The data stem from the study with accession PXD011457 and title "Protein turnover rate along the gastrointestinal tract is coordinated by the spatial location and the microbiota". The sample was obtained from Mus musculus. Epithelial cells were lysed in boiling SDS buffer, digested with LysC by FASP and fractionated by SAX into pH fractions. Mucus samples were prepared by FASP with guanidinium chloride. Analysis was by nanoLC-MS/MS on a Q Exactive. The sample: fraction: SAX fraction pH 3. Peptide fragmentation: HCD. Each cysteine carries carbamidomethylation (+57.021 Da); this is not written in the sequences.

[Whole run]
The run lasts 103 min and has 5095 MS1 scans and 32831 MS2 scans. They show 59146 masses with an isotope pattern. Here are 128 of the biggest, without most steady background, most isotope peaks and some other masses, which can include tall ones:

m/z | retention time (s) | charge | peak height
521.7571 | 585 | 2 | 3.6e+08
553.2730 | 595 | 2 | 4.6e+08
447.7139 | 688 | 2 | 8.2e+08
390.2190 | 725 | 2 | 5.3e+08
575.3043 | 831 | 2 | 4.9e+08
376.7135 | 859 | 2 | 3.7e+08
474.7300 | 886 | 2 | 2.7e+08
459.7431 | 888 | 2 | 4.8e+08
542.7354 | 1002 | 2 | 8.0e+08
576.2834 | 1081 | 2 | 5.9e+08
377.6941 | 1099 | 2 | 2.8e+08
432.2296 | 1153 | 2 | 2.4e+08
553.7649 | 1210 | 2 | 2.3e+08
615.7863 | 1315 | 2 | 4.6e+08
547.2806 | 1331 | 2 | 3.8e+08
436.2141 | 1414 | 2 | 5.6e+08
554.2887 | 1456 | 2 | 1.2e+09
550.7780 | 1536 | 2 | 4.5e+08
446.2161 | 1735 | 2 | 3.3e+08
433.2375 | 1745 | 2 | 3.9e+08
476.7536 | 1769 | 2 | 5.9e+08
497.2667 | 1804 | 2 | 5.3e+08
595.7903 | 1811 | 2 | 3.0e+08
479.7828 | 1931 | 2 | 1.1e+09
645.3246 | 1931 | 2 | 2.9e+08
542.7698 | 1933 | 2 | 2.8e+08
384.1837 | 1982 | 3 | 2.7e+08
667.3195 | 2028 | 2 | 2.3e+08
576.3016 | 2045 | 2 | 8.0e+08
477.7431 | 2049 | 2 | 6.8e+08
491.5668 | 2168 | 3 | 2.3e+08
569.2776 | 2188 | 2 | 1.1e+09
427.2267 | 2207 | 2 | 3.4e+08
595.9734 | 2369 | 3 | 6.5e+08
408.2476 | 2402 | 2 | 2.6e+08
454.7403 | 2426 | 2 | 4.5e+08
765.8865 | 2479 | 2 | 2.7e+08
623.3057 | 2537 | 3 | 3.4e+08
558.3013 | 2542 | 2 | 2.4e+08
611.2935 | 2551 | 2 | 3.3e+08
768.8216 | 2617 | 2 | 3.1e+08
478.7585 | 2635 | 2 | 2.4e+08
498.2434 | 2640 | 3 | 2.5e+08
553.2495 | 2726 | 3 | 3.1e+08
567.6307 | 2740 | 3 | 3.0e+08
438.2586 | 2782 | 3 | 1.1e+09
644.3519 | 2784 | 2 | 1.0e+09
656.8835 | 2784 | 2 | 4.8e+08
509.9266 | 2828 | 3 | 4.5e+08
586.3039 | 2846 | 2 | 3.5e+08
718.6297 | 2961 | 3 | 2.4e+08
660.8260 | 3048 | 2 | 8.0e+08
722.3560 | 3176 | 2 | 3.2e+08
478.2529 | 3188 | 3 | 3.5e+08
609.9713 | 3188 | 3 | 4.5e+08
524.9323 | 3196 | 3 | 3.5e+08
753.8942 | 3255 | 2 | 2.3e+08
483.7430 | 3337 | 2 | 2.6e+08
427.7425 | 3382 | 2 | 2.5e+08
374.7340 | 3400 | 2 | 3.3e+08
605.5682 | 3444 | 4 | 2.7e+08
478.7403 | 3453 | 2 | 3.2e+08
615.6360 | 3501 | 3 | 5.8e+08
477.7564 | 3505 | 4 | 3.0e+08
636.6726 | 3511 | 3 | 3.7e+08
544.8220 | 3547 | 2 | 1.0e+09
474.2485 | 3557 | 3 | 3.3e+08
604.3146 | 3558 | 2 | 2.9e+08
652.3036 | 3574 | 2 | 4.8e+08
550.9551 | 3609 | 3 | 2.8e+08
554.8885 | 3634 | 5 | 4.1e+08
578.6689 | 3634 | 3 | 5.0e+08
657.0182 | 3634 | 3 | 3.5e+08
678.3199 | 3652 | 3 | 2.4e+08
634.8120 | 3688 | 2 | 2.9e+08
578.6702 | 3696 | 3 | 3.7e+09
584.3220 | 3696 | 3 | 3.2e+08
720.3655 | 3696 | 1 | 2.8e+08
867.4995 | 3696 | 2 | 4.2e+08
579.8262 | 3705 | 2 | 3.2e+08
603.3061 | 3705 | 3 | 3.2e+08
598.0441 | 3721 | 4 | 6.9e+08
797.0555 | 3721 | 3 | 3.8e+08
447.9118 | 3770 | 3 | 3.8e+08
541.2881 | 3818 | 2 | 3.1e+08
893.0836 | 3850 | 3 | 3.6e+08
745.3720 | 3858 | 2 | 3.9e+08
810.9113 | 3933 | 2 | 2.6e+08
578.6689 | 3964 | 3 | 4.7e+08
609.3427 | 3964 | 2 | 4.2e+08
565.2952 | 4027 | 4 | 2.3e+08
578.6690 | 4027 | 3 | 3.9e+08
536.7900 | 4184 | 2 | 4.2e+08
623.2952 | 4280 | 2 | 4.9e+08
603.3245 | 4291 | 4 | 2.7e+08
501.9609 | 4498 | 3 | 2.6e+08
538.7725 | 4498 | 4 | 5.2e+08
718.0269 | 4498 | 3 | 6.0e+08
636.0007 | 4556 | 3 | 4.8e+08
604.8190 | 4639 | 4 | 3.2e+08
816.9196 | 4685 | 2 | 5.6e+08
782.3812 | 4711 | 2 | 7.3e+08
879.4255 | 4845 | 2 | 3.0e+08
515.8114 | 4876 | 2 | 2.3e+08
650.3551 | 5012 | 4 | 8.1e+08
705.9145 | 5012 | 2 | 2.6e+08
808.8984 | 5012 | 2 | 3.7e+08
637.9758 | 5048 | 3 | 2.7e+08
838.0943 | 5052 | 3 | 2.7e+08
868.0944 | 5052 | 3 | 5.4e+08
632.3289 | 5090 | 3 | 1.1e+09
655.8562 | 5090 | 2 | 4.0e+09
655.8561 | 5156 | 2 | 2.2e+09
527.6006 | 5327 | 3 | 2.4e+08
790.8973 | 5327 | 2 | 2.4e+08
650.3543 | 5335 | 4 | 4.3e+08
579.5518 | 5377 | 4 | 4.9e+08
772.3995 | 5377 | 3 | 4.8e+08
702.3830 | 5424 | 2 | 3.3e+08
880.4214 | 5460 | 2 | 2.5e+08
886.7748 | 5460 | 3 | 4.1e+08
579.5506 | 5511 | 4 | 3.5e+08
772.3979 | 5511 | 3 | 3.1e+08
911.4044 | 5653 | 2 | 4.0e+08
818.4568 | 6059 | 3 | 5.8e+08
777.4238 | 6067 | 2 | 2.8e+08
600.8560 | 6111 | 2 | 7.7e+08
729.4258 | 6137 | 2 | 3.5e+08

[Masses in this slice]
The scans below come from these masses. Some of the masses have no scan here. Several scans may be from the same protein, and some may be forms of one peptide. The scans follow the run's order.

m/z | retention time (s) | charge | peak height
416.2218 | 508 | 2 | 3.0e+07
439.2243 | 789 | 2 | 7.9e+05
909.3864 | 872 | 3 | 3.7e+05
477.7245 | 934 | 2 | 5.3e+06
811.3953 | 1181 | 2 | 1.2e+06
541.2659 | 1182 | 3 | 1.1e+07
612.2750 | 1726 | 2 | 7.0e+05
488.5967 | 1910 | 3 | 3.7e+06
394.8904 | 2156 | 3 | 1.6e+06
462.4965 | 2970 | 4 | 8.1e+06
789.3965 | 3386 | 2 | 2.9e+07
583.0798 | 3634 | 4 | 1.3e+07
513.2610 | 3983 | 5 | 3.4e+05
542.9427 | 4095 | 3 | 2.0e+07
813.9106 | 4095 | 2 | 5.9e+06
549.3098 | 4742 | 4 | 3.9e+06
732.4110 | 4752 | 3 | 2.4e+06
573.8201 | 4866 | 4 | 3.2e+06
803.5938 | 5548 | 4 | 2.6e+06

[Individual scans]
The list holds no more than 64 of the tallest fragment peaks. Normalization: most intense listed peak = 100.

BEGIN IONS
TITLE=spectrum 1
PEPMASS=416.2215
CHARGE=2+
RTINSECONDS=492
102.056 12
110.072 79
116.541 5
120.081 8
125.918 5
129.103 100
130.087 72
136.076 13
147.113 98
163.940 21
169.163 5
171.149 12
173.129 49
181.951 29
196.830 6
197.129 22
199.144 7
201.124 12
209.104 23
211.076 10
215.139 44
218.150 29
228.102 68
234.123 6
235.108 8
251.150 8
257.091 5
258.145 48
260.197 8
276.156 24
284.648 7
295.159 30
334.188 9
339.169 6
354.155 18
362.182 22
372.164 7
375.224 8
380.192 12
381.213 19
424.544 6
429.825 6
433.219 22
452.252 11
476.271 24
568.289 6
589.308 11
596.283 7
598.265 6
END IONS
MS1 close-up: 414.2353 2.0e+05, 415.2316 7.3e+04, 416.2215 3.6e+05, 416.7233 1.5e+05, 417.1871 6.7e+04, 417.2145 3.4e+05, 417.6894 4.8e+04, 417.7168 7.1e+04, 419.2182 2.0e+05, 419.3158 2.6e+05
Explained peaks:
mz,ion
147.113,y1
218.150,y2
381.213,y3
452.252,y4
589.308,y5
295.159,y5^2
380.192,b3
129.103,y1-H2O
130.087,y1-NH3
201.124,y2-NH3
362.182,b3-H2O
433.219,b4-H2O
596.283,b5-H2O
102.056,a1
215.139,a2
209.104,int. HA
235.108,int. AY
251.150,int. LH
372.164,int. HAY
110.072,imm(H)
136.076,imm(Y)
Match: ELHAYAK
Certainty: 0.90
From: ATP-dependent translocase ABCB1 (Abcb1a, P21447)

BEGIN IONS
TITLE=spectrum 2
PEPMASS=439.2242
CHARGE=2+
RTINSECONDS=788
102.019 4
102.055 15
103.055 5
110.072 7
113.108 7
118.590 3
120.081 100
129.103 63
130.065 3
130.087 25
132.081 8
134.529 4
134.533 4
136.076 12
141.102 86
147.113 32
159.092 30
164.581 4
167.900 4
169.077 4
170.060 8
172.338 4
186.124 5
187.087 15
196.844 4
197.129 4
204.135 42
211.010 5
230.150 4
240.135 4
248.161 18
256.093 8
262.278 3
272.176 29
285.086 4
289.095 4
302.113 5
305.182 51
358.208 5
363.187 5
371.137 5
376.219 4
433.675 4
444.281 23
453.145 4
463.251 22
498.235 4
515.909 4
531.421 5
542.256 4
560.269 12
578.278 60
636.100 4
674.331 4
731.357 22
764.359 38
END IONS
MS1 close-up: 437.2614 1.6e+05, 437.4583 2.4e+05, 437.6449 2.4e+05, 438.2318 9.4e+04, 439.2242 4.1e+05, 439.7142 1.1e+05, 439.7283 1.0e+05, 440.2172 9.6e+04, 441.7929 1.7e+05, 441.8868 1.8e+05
Explained peaks:
mz,ion
147.113,y1
204.135,y2
305.182,y3
376.219,y4
463.251,y5
578.278,y6
764.359,y7
129.103,y1-H2O
130.087,y1-NH3
186.124,y2-H2O
358.208,y4-H2O
560.269,y6-H2O
272.176,a2
302.113,int. WD
159.092,imm(W)
Match: IWDSATGK
Certainty: 0.99
From: Apoptotic protease-activating factor 1 (Apaf1, O88879)

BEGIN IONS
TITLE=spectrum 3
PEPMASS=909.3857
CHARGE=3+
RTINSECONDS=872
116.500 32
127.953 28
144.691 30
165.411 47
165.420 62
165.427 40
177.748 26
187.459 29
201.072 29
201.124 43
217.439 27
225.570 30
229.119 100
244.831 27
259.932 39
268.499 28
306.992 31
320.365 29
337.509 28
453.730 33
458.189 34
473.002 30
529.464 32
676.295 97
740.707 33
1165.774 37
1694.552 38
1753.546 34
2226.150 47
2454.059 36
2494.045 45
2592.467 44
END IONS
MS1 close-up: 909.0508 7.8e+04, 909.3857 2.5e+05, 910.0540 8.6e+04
Explained peaks:
mz,ion
676.295,y12^2
229.119,b2
458.189,b4
201.124,a2
Match: VENDENNETLSEPGESSKEENCSK isolated at M+1
Certainty: 0.60
From: Swi5-dependent recombination DNA repair protein 1 homolog (Sfr1, Q8BP27), if the peptide is right

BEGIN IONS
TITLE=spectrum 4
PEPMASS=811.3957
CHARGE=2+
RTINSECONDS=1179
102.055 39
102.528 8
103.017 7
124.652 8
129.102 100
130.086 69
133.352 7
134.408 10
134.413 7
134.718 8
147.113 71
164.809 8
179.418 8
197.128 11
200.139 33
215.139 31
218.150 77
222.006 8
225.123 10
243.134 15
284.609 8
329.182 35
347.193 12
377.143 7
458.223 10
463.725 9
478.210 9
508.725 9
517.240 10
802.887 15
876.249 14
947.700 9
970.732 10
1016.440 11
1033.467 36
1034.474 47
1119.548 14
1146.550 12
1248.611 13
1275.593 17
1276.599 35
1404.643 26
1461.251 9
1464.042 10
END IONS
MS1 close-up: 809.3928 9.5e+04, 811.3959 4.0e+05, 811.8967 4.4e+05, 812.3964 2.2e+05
Explained peaks:
mz,ion
147.113,y1
218.150,y2
347.193,y3
243.134,b2
1033.467,b8
517.240,b8^2
1146.550,b9
1275.593,b10
1404.643,b11
129.102,y1-H2O
130.086,y1-NH3
200.139,y2-H2O
329.182,y3-H2O
458.223,y4-H2O
225.123,b2-H2O
1016.440,b8-NH3
508.725,b8-NH3^2
102.055,a1
215.139,a2
802.887,p-NH3^2
Match: ELERYNNNLEEAK
Certainty: 0.99
From: ATP-dependent translocase ABCB1 (Abcb1a, P21447)

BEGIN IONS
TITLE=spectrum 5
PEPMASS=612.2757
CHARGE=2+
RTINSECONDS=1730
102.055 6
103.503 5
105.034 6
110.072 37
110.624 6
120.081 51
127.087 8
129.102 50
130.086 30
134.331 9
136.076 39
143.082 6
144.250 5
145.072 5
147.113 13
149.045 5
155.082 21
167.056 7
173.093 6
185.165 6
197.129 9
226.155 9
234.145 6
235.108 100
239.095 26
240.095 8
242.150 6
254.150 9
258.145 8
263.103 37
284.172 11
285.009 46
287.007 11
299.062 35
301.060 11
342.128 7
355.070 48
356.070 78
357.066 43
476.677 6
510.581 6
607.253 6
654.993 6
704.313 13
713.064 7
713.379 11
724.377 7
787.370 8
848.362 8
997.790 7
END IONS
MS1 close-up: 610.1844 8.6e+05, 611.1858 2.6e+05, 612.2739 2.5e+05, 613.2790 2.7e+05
Explained peaks:
mz,ion
147.113,y1
607.253,y5
704.313,y6
848.362,y8
263.103,b2
129.102,y1-H2O
130.086,y1-NH3
258.145,y2-H2O
235.108,a2
342.128,int. PED
102.055,imm(E)
120.081,imm(F)
Match: DFLGSPEDSEK
Certainty: 0.99
From: Lethal(2) giant larvae protein homolog 1 (Llgl1, A0A0R4J0S4)

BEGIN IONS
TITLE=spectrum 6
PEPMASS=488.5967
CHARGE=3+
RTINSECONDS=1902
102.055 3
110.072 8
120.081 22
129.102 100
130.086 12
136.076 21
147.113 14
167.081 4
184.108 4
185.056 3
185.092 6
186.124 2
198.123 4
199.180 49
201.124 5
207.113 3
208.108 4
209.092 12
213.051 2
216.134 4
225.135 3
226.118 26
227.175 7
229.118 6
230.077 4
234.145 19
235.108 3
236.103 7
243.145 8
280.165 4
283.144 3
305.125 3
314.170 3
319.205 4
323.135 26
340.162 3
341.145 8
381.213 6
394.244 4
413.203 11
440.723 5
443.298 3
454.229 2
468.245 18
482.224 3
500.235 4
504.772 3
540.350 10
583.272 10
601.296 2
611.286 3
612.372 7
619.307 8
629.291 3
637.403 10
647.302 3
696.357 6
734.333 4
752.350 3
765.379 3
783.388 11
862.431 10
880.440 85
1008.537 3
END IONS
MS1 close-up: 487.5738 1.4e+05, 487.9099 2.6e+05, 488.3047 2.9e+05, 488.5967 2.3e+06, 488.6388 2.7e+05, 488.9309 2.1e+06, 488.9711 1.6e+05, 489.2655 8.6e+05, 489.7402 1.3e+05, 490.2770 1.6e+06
Explained peaks:
mz,ion
147.113,y1
234.145,y2
381.213,y3
468.245,y4
583.272,y5
696.357,y6
783.388,y7
880.440,y8
440.723,y8^2
1008.537,y9
504.772,y9^2
619.307,y11^2
227.175,b2
129.102,y1-H2O
130.086,y1-NH3
216.134,y2-H2O
765.379,y7-H2O
862.431,y8-H2O
199.180,a2
167.081,int. PS-H2O
185.092,int. PS
201.124,int. SI
207.113,int. SF-CO
229.118,int. ID
230.077,int. DN
235.108,int. SF
243.145,int. NK
413.203,int. PSID
500.235,int. PSIDS
647.302,int. PSIDSF
120.081,imm(F)
Match: IIDNKPSIDSFSK
Certainty: 0.99
From: ATP-dependent translocase ABCB1 (Abcb1a, P21447)

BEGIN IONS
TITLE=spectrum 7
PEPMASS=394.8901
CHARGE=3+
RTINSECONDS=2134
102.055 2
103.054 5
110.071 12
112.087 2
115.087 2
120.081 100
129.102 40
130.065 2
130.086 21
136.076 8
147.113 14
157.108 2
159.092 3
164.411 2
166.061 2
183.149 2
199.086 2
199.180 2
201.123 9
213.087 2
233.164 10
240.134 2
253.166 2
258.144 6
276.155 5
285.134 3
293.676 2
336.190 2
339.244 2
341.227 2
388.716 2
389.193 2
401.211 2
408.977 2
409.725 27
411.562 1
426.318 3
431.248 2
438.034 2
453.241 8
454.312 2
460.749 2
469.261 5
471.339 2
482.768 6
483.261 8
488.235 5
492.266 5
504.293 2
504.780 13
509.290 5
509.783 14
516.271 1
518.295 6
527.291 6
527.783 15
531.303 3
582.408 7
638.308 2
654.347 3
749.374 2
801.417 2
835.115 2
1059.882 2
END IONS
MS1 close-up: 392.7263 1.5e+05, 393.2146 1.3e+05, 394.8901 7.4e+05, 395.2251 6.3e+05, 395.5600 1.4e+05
Explained peaks: no assignments
Match: unassigned

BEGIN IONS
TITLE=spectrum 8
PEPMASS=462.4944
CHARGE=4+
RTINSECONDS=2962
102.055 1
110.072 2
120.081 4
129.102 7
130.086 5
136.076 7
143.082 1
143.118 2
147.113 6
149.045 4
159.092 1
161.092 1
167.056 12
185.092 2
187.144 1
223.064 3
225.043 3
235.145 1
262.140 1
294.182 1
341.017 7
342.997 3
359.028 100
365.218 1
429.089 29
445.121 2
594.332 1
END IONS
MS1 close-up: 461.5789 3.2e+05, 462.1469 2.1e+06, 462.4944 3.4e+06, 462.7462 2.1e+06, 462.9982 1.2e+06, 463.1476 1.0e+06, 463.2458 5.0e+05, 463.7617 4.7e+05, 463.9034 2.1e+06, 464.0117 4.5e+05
Explained peaks: no assignments
Match: unidentified

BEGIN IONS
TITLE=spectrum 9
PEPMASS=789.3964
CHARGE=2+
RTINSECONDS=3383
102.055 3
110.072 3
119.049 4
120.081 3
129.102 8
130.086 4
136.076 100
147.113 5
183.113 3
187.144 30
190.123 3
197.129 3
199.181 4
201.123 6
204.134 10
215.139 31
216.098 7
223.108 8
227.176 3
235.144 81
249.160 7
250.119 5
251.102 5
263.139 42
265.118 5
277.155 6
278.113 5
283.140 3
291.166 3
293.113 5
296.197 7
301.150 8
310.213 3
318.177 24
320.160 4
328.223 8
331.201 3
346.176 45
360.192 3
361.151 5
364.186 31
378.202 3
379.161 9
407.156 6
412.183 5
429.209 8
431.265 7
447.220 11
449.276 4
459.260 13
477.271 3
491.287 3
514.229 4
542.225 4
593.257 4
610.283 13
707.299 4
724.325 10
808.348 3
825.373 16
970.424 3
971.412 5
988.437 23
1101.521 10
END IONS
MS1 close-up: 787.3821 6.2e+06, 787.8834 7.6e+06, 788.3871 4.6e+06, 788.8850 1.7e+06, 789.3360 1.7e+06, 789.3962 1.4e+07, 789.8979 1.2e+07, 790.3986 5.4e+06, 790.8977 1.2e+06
Explained peaks:
mz,ion
147.113,y1
204.134,y2
318.177,y3
447.220,y4
610.283,y5
724.325,y6
825.373,y7
988.437,y8
1101.521,y9
263.139,b2
364.186,b3
477.271,b4
129.102,y1-H2O
130.086,y1-NH3
301.150,y3-NH3
429.209,y4-H2O
593.257,y5-NH3
707.299,y6-NH3
808.348,y7-NH3
970.424,y8-H2O
971.412,y8-NH3
346.176,b3-H2O
459.260,b4-H2O
235.144,a2
449.276,a4
183.113,int. VT-H2O
187.144,int. TL-CO
197.129,int. TL-H2O
199.181,int. LI-CO
201.123,int. VT
215.139,int. TL
216.098,int. TN
227.176,int. LI
249.160,int. IY-CO
250.119,int. NY-CO
265.118,int. YT
277.155,int. IY
278.113,int. NY
293.113,int. YE
310.213,int. TLI-H2O
328.223,int. TLI
360.192,int. IYT-H2O
361.151,int. YTN-H2O
378.202,int. IYT
379.161,int. YTN
407.156,int. NYE
491.287,int. TLIY
542.225,int. YTNY
102.055,imm(E)
136.076,imm(Y)
Match: YVTLIYTNYENGK
Certainty: 0.99
From: Glutathione S-transferase P 1 (Gstp1, P19157)

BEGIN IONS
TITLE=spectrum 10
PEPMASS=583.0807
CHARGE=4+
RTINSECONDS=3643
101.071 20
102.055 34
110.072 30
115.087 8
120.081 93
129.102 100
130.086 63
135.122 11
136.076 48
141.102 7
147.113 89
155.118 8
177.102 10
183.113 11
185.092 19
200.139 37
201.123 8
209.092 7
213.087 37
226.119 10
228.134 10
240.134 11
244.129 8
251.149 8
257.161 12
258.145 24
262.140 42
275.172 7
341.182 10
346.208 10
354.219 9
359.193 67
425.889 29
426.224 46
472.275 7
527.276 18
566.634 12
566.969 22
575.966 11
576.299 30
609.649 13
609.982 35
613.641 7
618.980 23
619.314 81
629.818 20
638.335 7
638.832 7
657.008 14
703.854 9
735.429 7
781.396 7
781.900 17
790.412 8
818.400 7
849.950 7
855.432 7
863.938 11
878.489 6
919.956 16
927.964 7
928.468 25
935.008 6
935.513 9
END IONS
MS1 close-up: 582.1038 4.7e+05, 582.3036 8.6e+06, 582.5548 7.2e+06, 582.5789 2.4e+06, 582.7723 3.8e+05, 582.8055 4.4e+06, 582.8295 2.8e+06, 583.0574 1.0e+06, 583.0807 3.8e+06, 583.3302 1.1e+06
Explained peaks:
mz,ion
147.113,y1
275.172,y2
346.208,y3
228.134,b2
735.429,b6
935.008,b17^2
129.102,y1-H2O
130.086,y1-NH3
257.161,y2-H2O
258.145,y2-NH3
200.139,a2
226.119,int. TAA-H2O
244.129,int. TAA
101.071,imm(Q)
110.072,imm(H)
136.076,imm(Y)
935.513,b17^2+i
Match: NLLRTHTTAASARALYQLAQK isolated at M+2
Certainty: 0.90
From: Phenylalanine--tRNA ligase alpha subunit (Farsa, Q8C0C7)

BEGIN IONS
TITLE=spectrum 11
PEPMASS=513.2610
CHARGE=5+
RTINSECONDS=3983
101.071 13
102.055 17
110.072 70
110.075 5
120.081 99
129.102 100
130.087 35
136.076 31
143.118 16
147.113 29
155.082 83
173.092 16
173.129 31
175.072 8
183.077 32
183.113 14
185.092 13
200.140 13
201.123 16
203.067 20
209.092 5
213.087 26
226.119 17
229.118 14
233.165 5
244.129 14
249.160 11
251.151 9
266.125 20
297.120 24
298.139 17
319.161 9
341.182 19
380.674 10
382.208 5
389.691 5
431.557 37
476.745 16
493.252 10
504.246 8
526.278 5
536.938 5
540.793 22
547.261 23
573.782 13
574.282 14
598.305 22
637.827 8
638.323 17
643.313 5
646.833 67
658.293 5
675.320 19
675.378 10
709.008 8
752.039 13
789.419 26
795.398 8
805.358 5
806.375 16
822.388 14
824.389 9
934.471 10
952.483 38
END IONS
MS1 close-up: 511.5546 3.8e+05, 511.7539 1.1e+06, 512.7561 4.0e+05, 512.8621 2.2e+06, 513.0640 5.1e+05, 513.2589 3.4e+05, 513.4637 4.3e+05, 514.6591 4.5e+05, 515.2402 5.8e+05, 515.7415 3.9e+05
Explained peaks:
mz,ion
147.113,y1
319.161,y3
675.378,y6
789.419,y7
952.483,y8
476.745,y8^2
540.793,y9^2
598.305,y10^2
646.833,y11^2
431.557,y11^3
536.938,b14^3
129.102,y1-H2O
130.087,y1-NH3
244.129,y2-H2O
637.827,y11-H2O^2
638.323,y11-NH3^2
795.398,y14-H2O^2
183.077,b2-H2O
297.120,b3-H2O
547.261,b5-H2O
675.320,b6-H2O
822.388,b7-H2O
102.055,a1
173.092,a2
173.129,int. SL-CO
175.072,int. DS-CO
183.113,int. SL-H2O
185.092,int. PD-CO
201.123,int. SL
203.067,int. DS
213.087,int. PD
229.118,int. ID
251.151,int. IH
266.125,int. HQ
341.182,int. PDK
493.252,int. NIHQ
504.246,int. QFID
526.278,int. IHQF
101.071,imm(Q)
110.072,imm(H)
120.081,imm(F)
136.076,imm(Y)
Match: EANIHQFIDSLPDKYNTRVGDK isolated at M+2
Certainty: 0.90
From: ATP-dependent translocase ABCB1 (Abcb1a, P21447) (or a close relative)

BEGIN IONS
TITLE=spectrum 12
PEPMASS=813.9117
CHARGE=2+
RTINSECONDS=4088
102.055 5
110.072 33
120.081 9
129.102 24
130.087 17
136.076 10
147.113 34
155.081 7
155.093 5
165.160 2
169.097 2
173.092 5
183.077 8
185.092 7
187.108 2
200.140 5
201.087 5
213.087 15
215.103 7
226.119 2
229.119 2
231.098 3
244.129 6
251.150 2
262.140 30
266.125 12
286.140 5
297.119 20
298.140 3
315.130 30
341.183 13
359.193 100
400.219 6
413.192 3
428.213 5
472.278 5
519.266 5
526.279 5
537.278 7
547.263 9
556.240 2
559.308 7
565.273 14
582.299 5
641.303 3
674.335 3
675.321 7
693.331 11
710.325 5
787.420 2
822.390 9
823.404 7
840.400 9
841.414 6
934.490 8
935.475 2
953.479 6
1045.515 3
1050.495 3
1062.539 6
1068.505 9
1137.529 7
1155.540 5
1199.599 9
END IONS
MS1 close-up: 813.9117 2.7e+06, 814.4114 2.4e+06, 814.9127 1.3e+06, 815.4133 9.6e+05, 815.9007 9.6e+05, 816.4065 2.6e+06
Explained peaks:
mz,ion
147.113,y1
262.140,y2
359.193,y3
472.278,y4
559.308,y5
674.335,y6
787.420,y7
934.490,y8
1062.539,y9
1199.599,y10
201.087,b2
315.130,b3
428.213,b4
565.273,b5
693.331,b6
840.400,b7
953.479,b8
1068.505,b9
1155.540,b10
129.102,y1-H2O
130.087,y1-NH3
244.129,y2-H2O
341.183,y3-H2O
1045.515,y9-NH3
183.077,b2-H2O
297.119,b3-H2O
547.263,b5-H2O
675.321,b6-H2O
822.390,b7-H2O
935.475,b8-H2O
1050.495,b9-H2O
1137.529,b10-H2O
102.055,a1
173.092,a2
400.219,a4
537.278,a5
185.092,int. PD-CO
213.087,int. PD
229.119,int. ID
251.150,int. IH
266.125,int. HQ
413.192,int. HQF
526.279,int. IHQF
110.072,imm(H)
120.081,imm(F)
Match: EANIHQFIDSLPDK
Certainty: 0.99
From: ATP-dependent translocase ABCB1 (Abcb1a, P21447) (or a close relative)

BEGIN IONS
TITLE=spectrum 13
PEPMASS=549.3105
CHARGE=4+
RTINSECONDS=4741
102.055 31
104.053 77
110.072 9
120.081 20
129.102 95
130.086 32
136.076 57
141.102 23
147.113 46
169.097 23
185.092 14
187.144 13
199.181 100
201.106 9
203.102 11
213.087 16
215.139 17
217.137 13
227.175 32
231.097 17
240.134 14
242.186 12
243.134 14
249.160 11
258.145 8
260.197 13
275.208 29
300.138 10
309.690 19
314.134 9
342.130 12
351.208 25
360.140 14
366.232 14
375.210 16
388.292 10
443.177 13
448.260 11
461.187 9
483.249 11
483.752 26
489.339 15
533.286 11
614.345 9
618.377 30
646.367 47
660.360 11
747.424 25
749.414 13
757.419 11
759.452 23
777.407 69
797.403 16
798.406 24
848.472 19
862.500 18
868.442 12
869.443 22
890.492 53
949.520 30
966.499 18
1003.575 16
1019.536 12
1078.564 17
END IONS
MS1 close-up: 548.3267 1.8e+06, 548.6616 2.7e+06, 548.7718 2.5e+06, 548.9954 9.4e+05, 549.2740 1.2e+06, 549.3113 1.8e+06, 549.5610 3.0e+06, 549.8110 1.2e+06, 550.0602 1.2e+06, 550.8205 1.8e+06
Explained peaks:
mz,ion
147.113,y1
275.208,y2
388.292,y3
489.339,y4
618.377,y5
747.424,y6
848.472,y7
949.520,y8
1078.564,y9
227.175,b2
759.452,b6
1003.575,b8
129.102,y1-H2O
130.086,y1-NH3
614.345,b10-H2O^2
199.181,a2
342.130,int. TEE-H2O
360.140,int. TEE
461.187,int. ETTE
533.286,int. YVRN
102.055,imm(E)
104.053,imm(M)
136.076,imm(Y)
Match: ILYVRNLMIETTEETIKK
Certainty: 0.95
From: RNA-binding protein 47 (Rbm47, Q91WT8)

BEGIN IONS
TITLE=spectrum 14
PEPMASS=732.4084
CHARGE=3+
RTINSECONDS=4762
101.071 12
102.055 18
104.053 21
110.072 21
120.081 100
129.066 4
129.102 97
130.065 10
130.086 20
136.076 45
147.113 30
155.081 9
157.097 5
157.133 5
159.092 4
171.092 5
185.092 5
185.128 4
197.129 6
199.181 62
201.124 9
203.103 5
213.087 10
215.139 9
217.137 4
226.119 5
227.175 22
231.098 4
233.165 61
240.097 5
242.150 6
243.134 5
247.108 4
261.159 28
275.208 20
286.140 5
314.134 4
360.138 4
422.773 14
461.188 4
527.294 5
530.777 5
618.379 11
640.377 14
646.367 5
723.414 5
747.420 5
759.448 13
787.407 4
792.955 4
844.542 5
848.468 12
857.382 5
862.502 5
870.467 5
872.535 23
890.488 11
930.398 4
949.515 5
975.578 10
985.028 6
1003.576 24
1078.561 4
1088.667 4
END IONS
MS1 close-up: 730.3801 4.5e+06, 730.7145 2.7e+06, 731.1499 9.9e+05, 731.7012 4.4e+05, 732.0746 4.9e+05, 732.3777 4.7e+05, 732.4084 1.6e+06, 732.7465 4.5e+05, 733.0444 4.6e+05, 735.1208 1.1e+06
Explained peaks:
mz,ion
147.113,y1
275.208,y2
618.379,y5
747.420,y6
848.468,y7
949.515,y8
1078.561,y9
227.175,b2
759.448,b6
872.535,b7
1003.576,b8
129.102,y1-H2O
130.086,y1-NH3
530.777,y9-H2O^2
199.181,a2
844.542,a7
975.578,a8
360.138,int. TEE
461.188,int. ETTE
102.055,imm(E)
104.053,imm(M)
136.076,imm(Y)
Match: ILYVRNLMIETTEETIKK isolated at M+1
Certainty: 0.99
From: RNA-binding protein 47 (Rbm47, Q91WT8)

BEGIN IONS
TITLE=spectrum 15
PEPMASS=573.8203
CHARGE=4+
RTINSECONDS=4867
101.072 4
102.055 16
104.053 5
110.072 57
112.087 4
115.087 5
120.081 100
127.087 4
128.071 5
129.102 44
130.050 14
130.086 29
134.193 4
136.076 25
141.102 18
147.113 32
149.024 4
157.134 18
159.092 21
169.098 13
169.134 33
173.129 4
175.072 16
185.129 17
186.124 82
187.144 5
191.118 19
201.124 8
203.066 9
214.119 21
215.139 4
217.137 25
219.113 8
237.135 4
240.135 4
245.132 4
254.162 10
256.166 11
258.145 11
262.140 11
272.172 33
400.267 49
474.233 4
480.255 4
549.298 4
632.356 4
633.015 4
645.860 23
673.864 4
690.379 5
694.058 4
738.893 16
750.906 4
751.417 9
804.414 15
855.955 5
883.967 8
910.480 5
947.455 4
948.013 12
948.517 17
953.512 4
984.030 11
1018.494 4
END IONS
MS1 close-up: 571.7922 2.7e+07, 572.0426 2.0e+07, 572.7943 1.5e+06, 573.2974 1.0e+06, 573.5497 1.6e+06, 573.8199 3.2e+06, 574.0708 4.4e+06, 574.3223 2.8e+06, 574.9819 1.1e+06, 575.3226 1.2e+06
Explained peaks:
mz,ion
147.113,y1
262.140,y2
855.955,y14^2
948.013,y16^2
214.119,b2
129.102,y1-H2O
130.086,y1-NH3
480.255,y4-H2O
186.124,a2
256.166,int. IAA
102.055,imm(E)
110.072,imm(H)
112.087,imm(R-NH3)
159.092,imm(W)
948.517,y16^2+i
Match: NVIAALNSRTGEILWRHVDK
Certainty: 0.90
From: ER membrane protein complex subunit 1 (Emc1, Q8C7X2)

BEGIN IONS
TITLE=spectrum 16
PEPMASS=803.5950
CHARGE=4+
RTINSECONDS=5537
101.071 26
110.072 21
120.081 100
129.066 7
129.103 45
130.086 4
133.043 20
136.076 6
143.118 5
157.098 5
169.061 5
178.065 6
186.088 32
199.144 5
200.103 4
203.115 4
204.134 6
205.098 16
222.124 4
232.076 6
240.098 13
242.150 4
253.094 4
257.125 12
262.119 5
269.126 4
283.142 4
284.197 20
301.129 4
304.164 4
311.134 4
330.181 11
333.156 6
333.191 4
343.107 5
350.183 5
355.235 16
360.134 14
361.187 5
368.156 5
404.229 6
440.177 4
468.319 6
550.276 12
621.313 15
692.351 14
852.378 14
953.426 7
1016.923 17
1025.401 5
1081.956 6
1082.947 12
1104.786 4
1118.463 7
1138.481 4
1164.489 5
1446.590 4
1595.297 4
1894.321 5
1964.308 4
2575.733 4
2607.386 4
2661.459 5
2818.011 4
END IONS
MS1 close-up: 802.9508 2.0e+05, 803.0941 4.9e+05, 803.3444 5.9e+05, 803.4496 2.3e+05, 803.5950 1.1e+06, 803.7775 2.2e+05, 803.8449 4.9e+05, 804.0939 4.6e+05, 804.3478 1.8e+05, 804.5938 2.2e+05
Explained peaks:
mz,ion
550.276,y4
621.313,y5
692.351,y6
852.378,y7
953.426,y8
1446.590,y12
1081.956,y18^2
157.098,b2
304.164,b3
361.187,b4
130.086,y1-NH3
129.103,a2
333.191,a4
129.066,int. GA
186.088,int. GQ
200.103,int. QA
205.098,int. FG
232.076,int. AC
253.094,int. HD
257.125,int. AGQ
301.129,int. YH
333.156,int. FGAG
360.134,int. QAC
101.071,imm(Q)
110.072,imm(H)
120.081,imm(F)
133.043,imm(C(cam))
136.076,imm(Y)
Match: GVFGAGQACQAMGDLYHDACFTCAACSRK isolated at M+2
Certainty: 0.90
From: LIM domain-containing protein 1 (Limd1, Q9QXD8)

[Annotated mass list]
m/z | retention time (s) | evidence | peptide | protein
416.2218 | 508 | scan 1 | ELHAYAK | Abcb1a
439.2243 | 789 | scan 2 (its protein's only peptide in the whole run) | IWDSATGK | Apaf1 (rests on one peptide)
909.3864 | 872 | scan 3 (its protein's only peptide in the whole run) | VENDENNETLSEPGESSKEENCSK isolated at M+1 (uncertain) | Sfr1, if the peptide is right (rests on one peptide)
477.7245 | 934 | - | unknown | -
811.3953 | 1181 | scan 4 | ELERYNNNLEEAK | Abcb1a
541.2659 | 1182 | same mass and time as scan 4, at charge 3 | ELERYNNNLEEAK | Abcb1a
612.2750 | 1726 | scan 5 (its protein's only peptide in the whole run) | DFLGSPEDSEK | Llgl1 (rests on one peptide)
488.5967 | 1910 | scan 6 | IIDNKPSIDSFSK | Abcb1a
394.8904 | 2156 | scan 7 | unknown | -
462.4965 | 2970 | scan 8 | unknown | -
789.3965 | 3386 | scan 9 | YVTLIYTNYENGK | Gstp1
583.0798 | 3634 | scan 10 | NLLRTHTTAASARALYQLAQK isolated at M+2 | Farsa
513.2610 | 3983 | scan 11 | EANIHQFIDSLPDKYNTRVGDK isolated at M+2 | Abcb1a (or a close relative)
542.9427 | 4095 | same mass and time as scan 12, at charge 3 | EANIHQFIDSLPDK | Abcb1a (or a close relative)
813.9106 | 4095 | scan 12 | EANIHQFIDSLPDK | Abcb1a (or a close relative)
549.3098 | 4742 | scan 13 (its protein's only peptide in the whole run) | ILYVRNLMIETTEETIKK | Rbm47 (rests on one peptide)
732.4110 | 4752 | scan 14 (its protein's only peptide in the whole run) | ILYVRNLMIETTEETIKK isolated at M+1 | Rbm47 (rests on one peptide)
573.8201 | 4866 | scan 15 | NVIAALNSRTGEILWRHVDK | Emc1
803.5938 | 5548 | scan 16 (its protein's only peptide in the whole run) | GVFGAGQACQAMGDLYHDACFTCAACSRK isolated at M+2 | Limd1 (rests on one peptide)

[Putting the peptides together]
- Scans 1, 4, 6, 11 and 12: 5 peptides of ATP-dependent translocase ABCB1 (Abcb1a, P21447). These scans cover residues 239-245, 269-281, 364-376 and 1147-1168 of its 1276 residues. 2 of the peptides could also come from a close relative.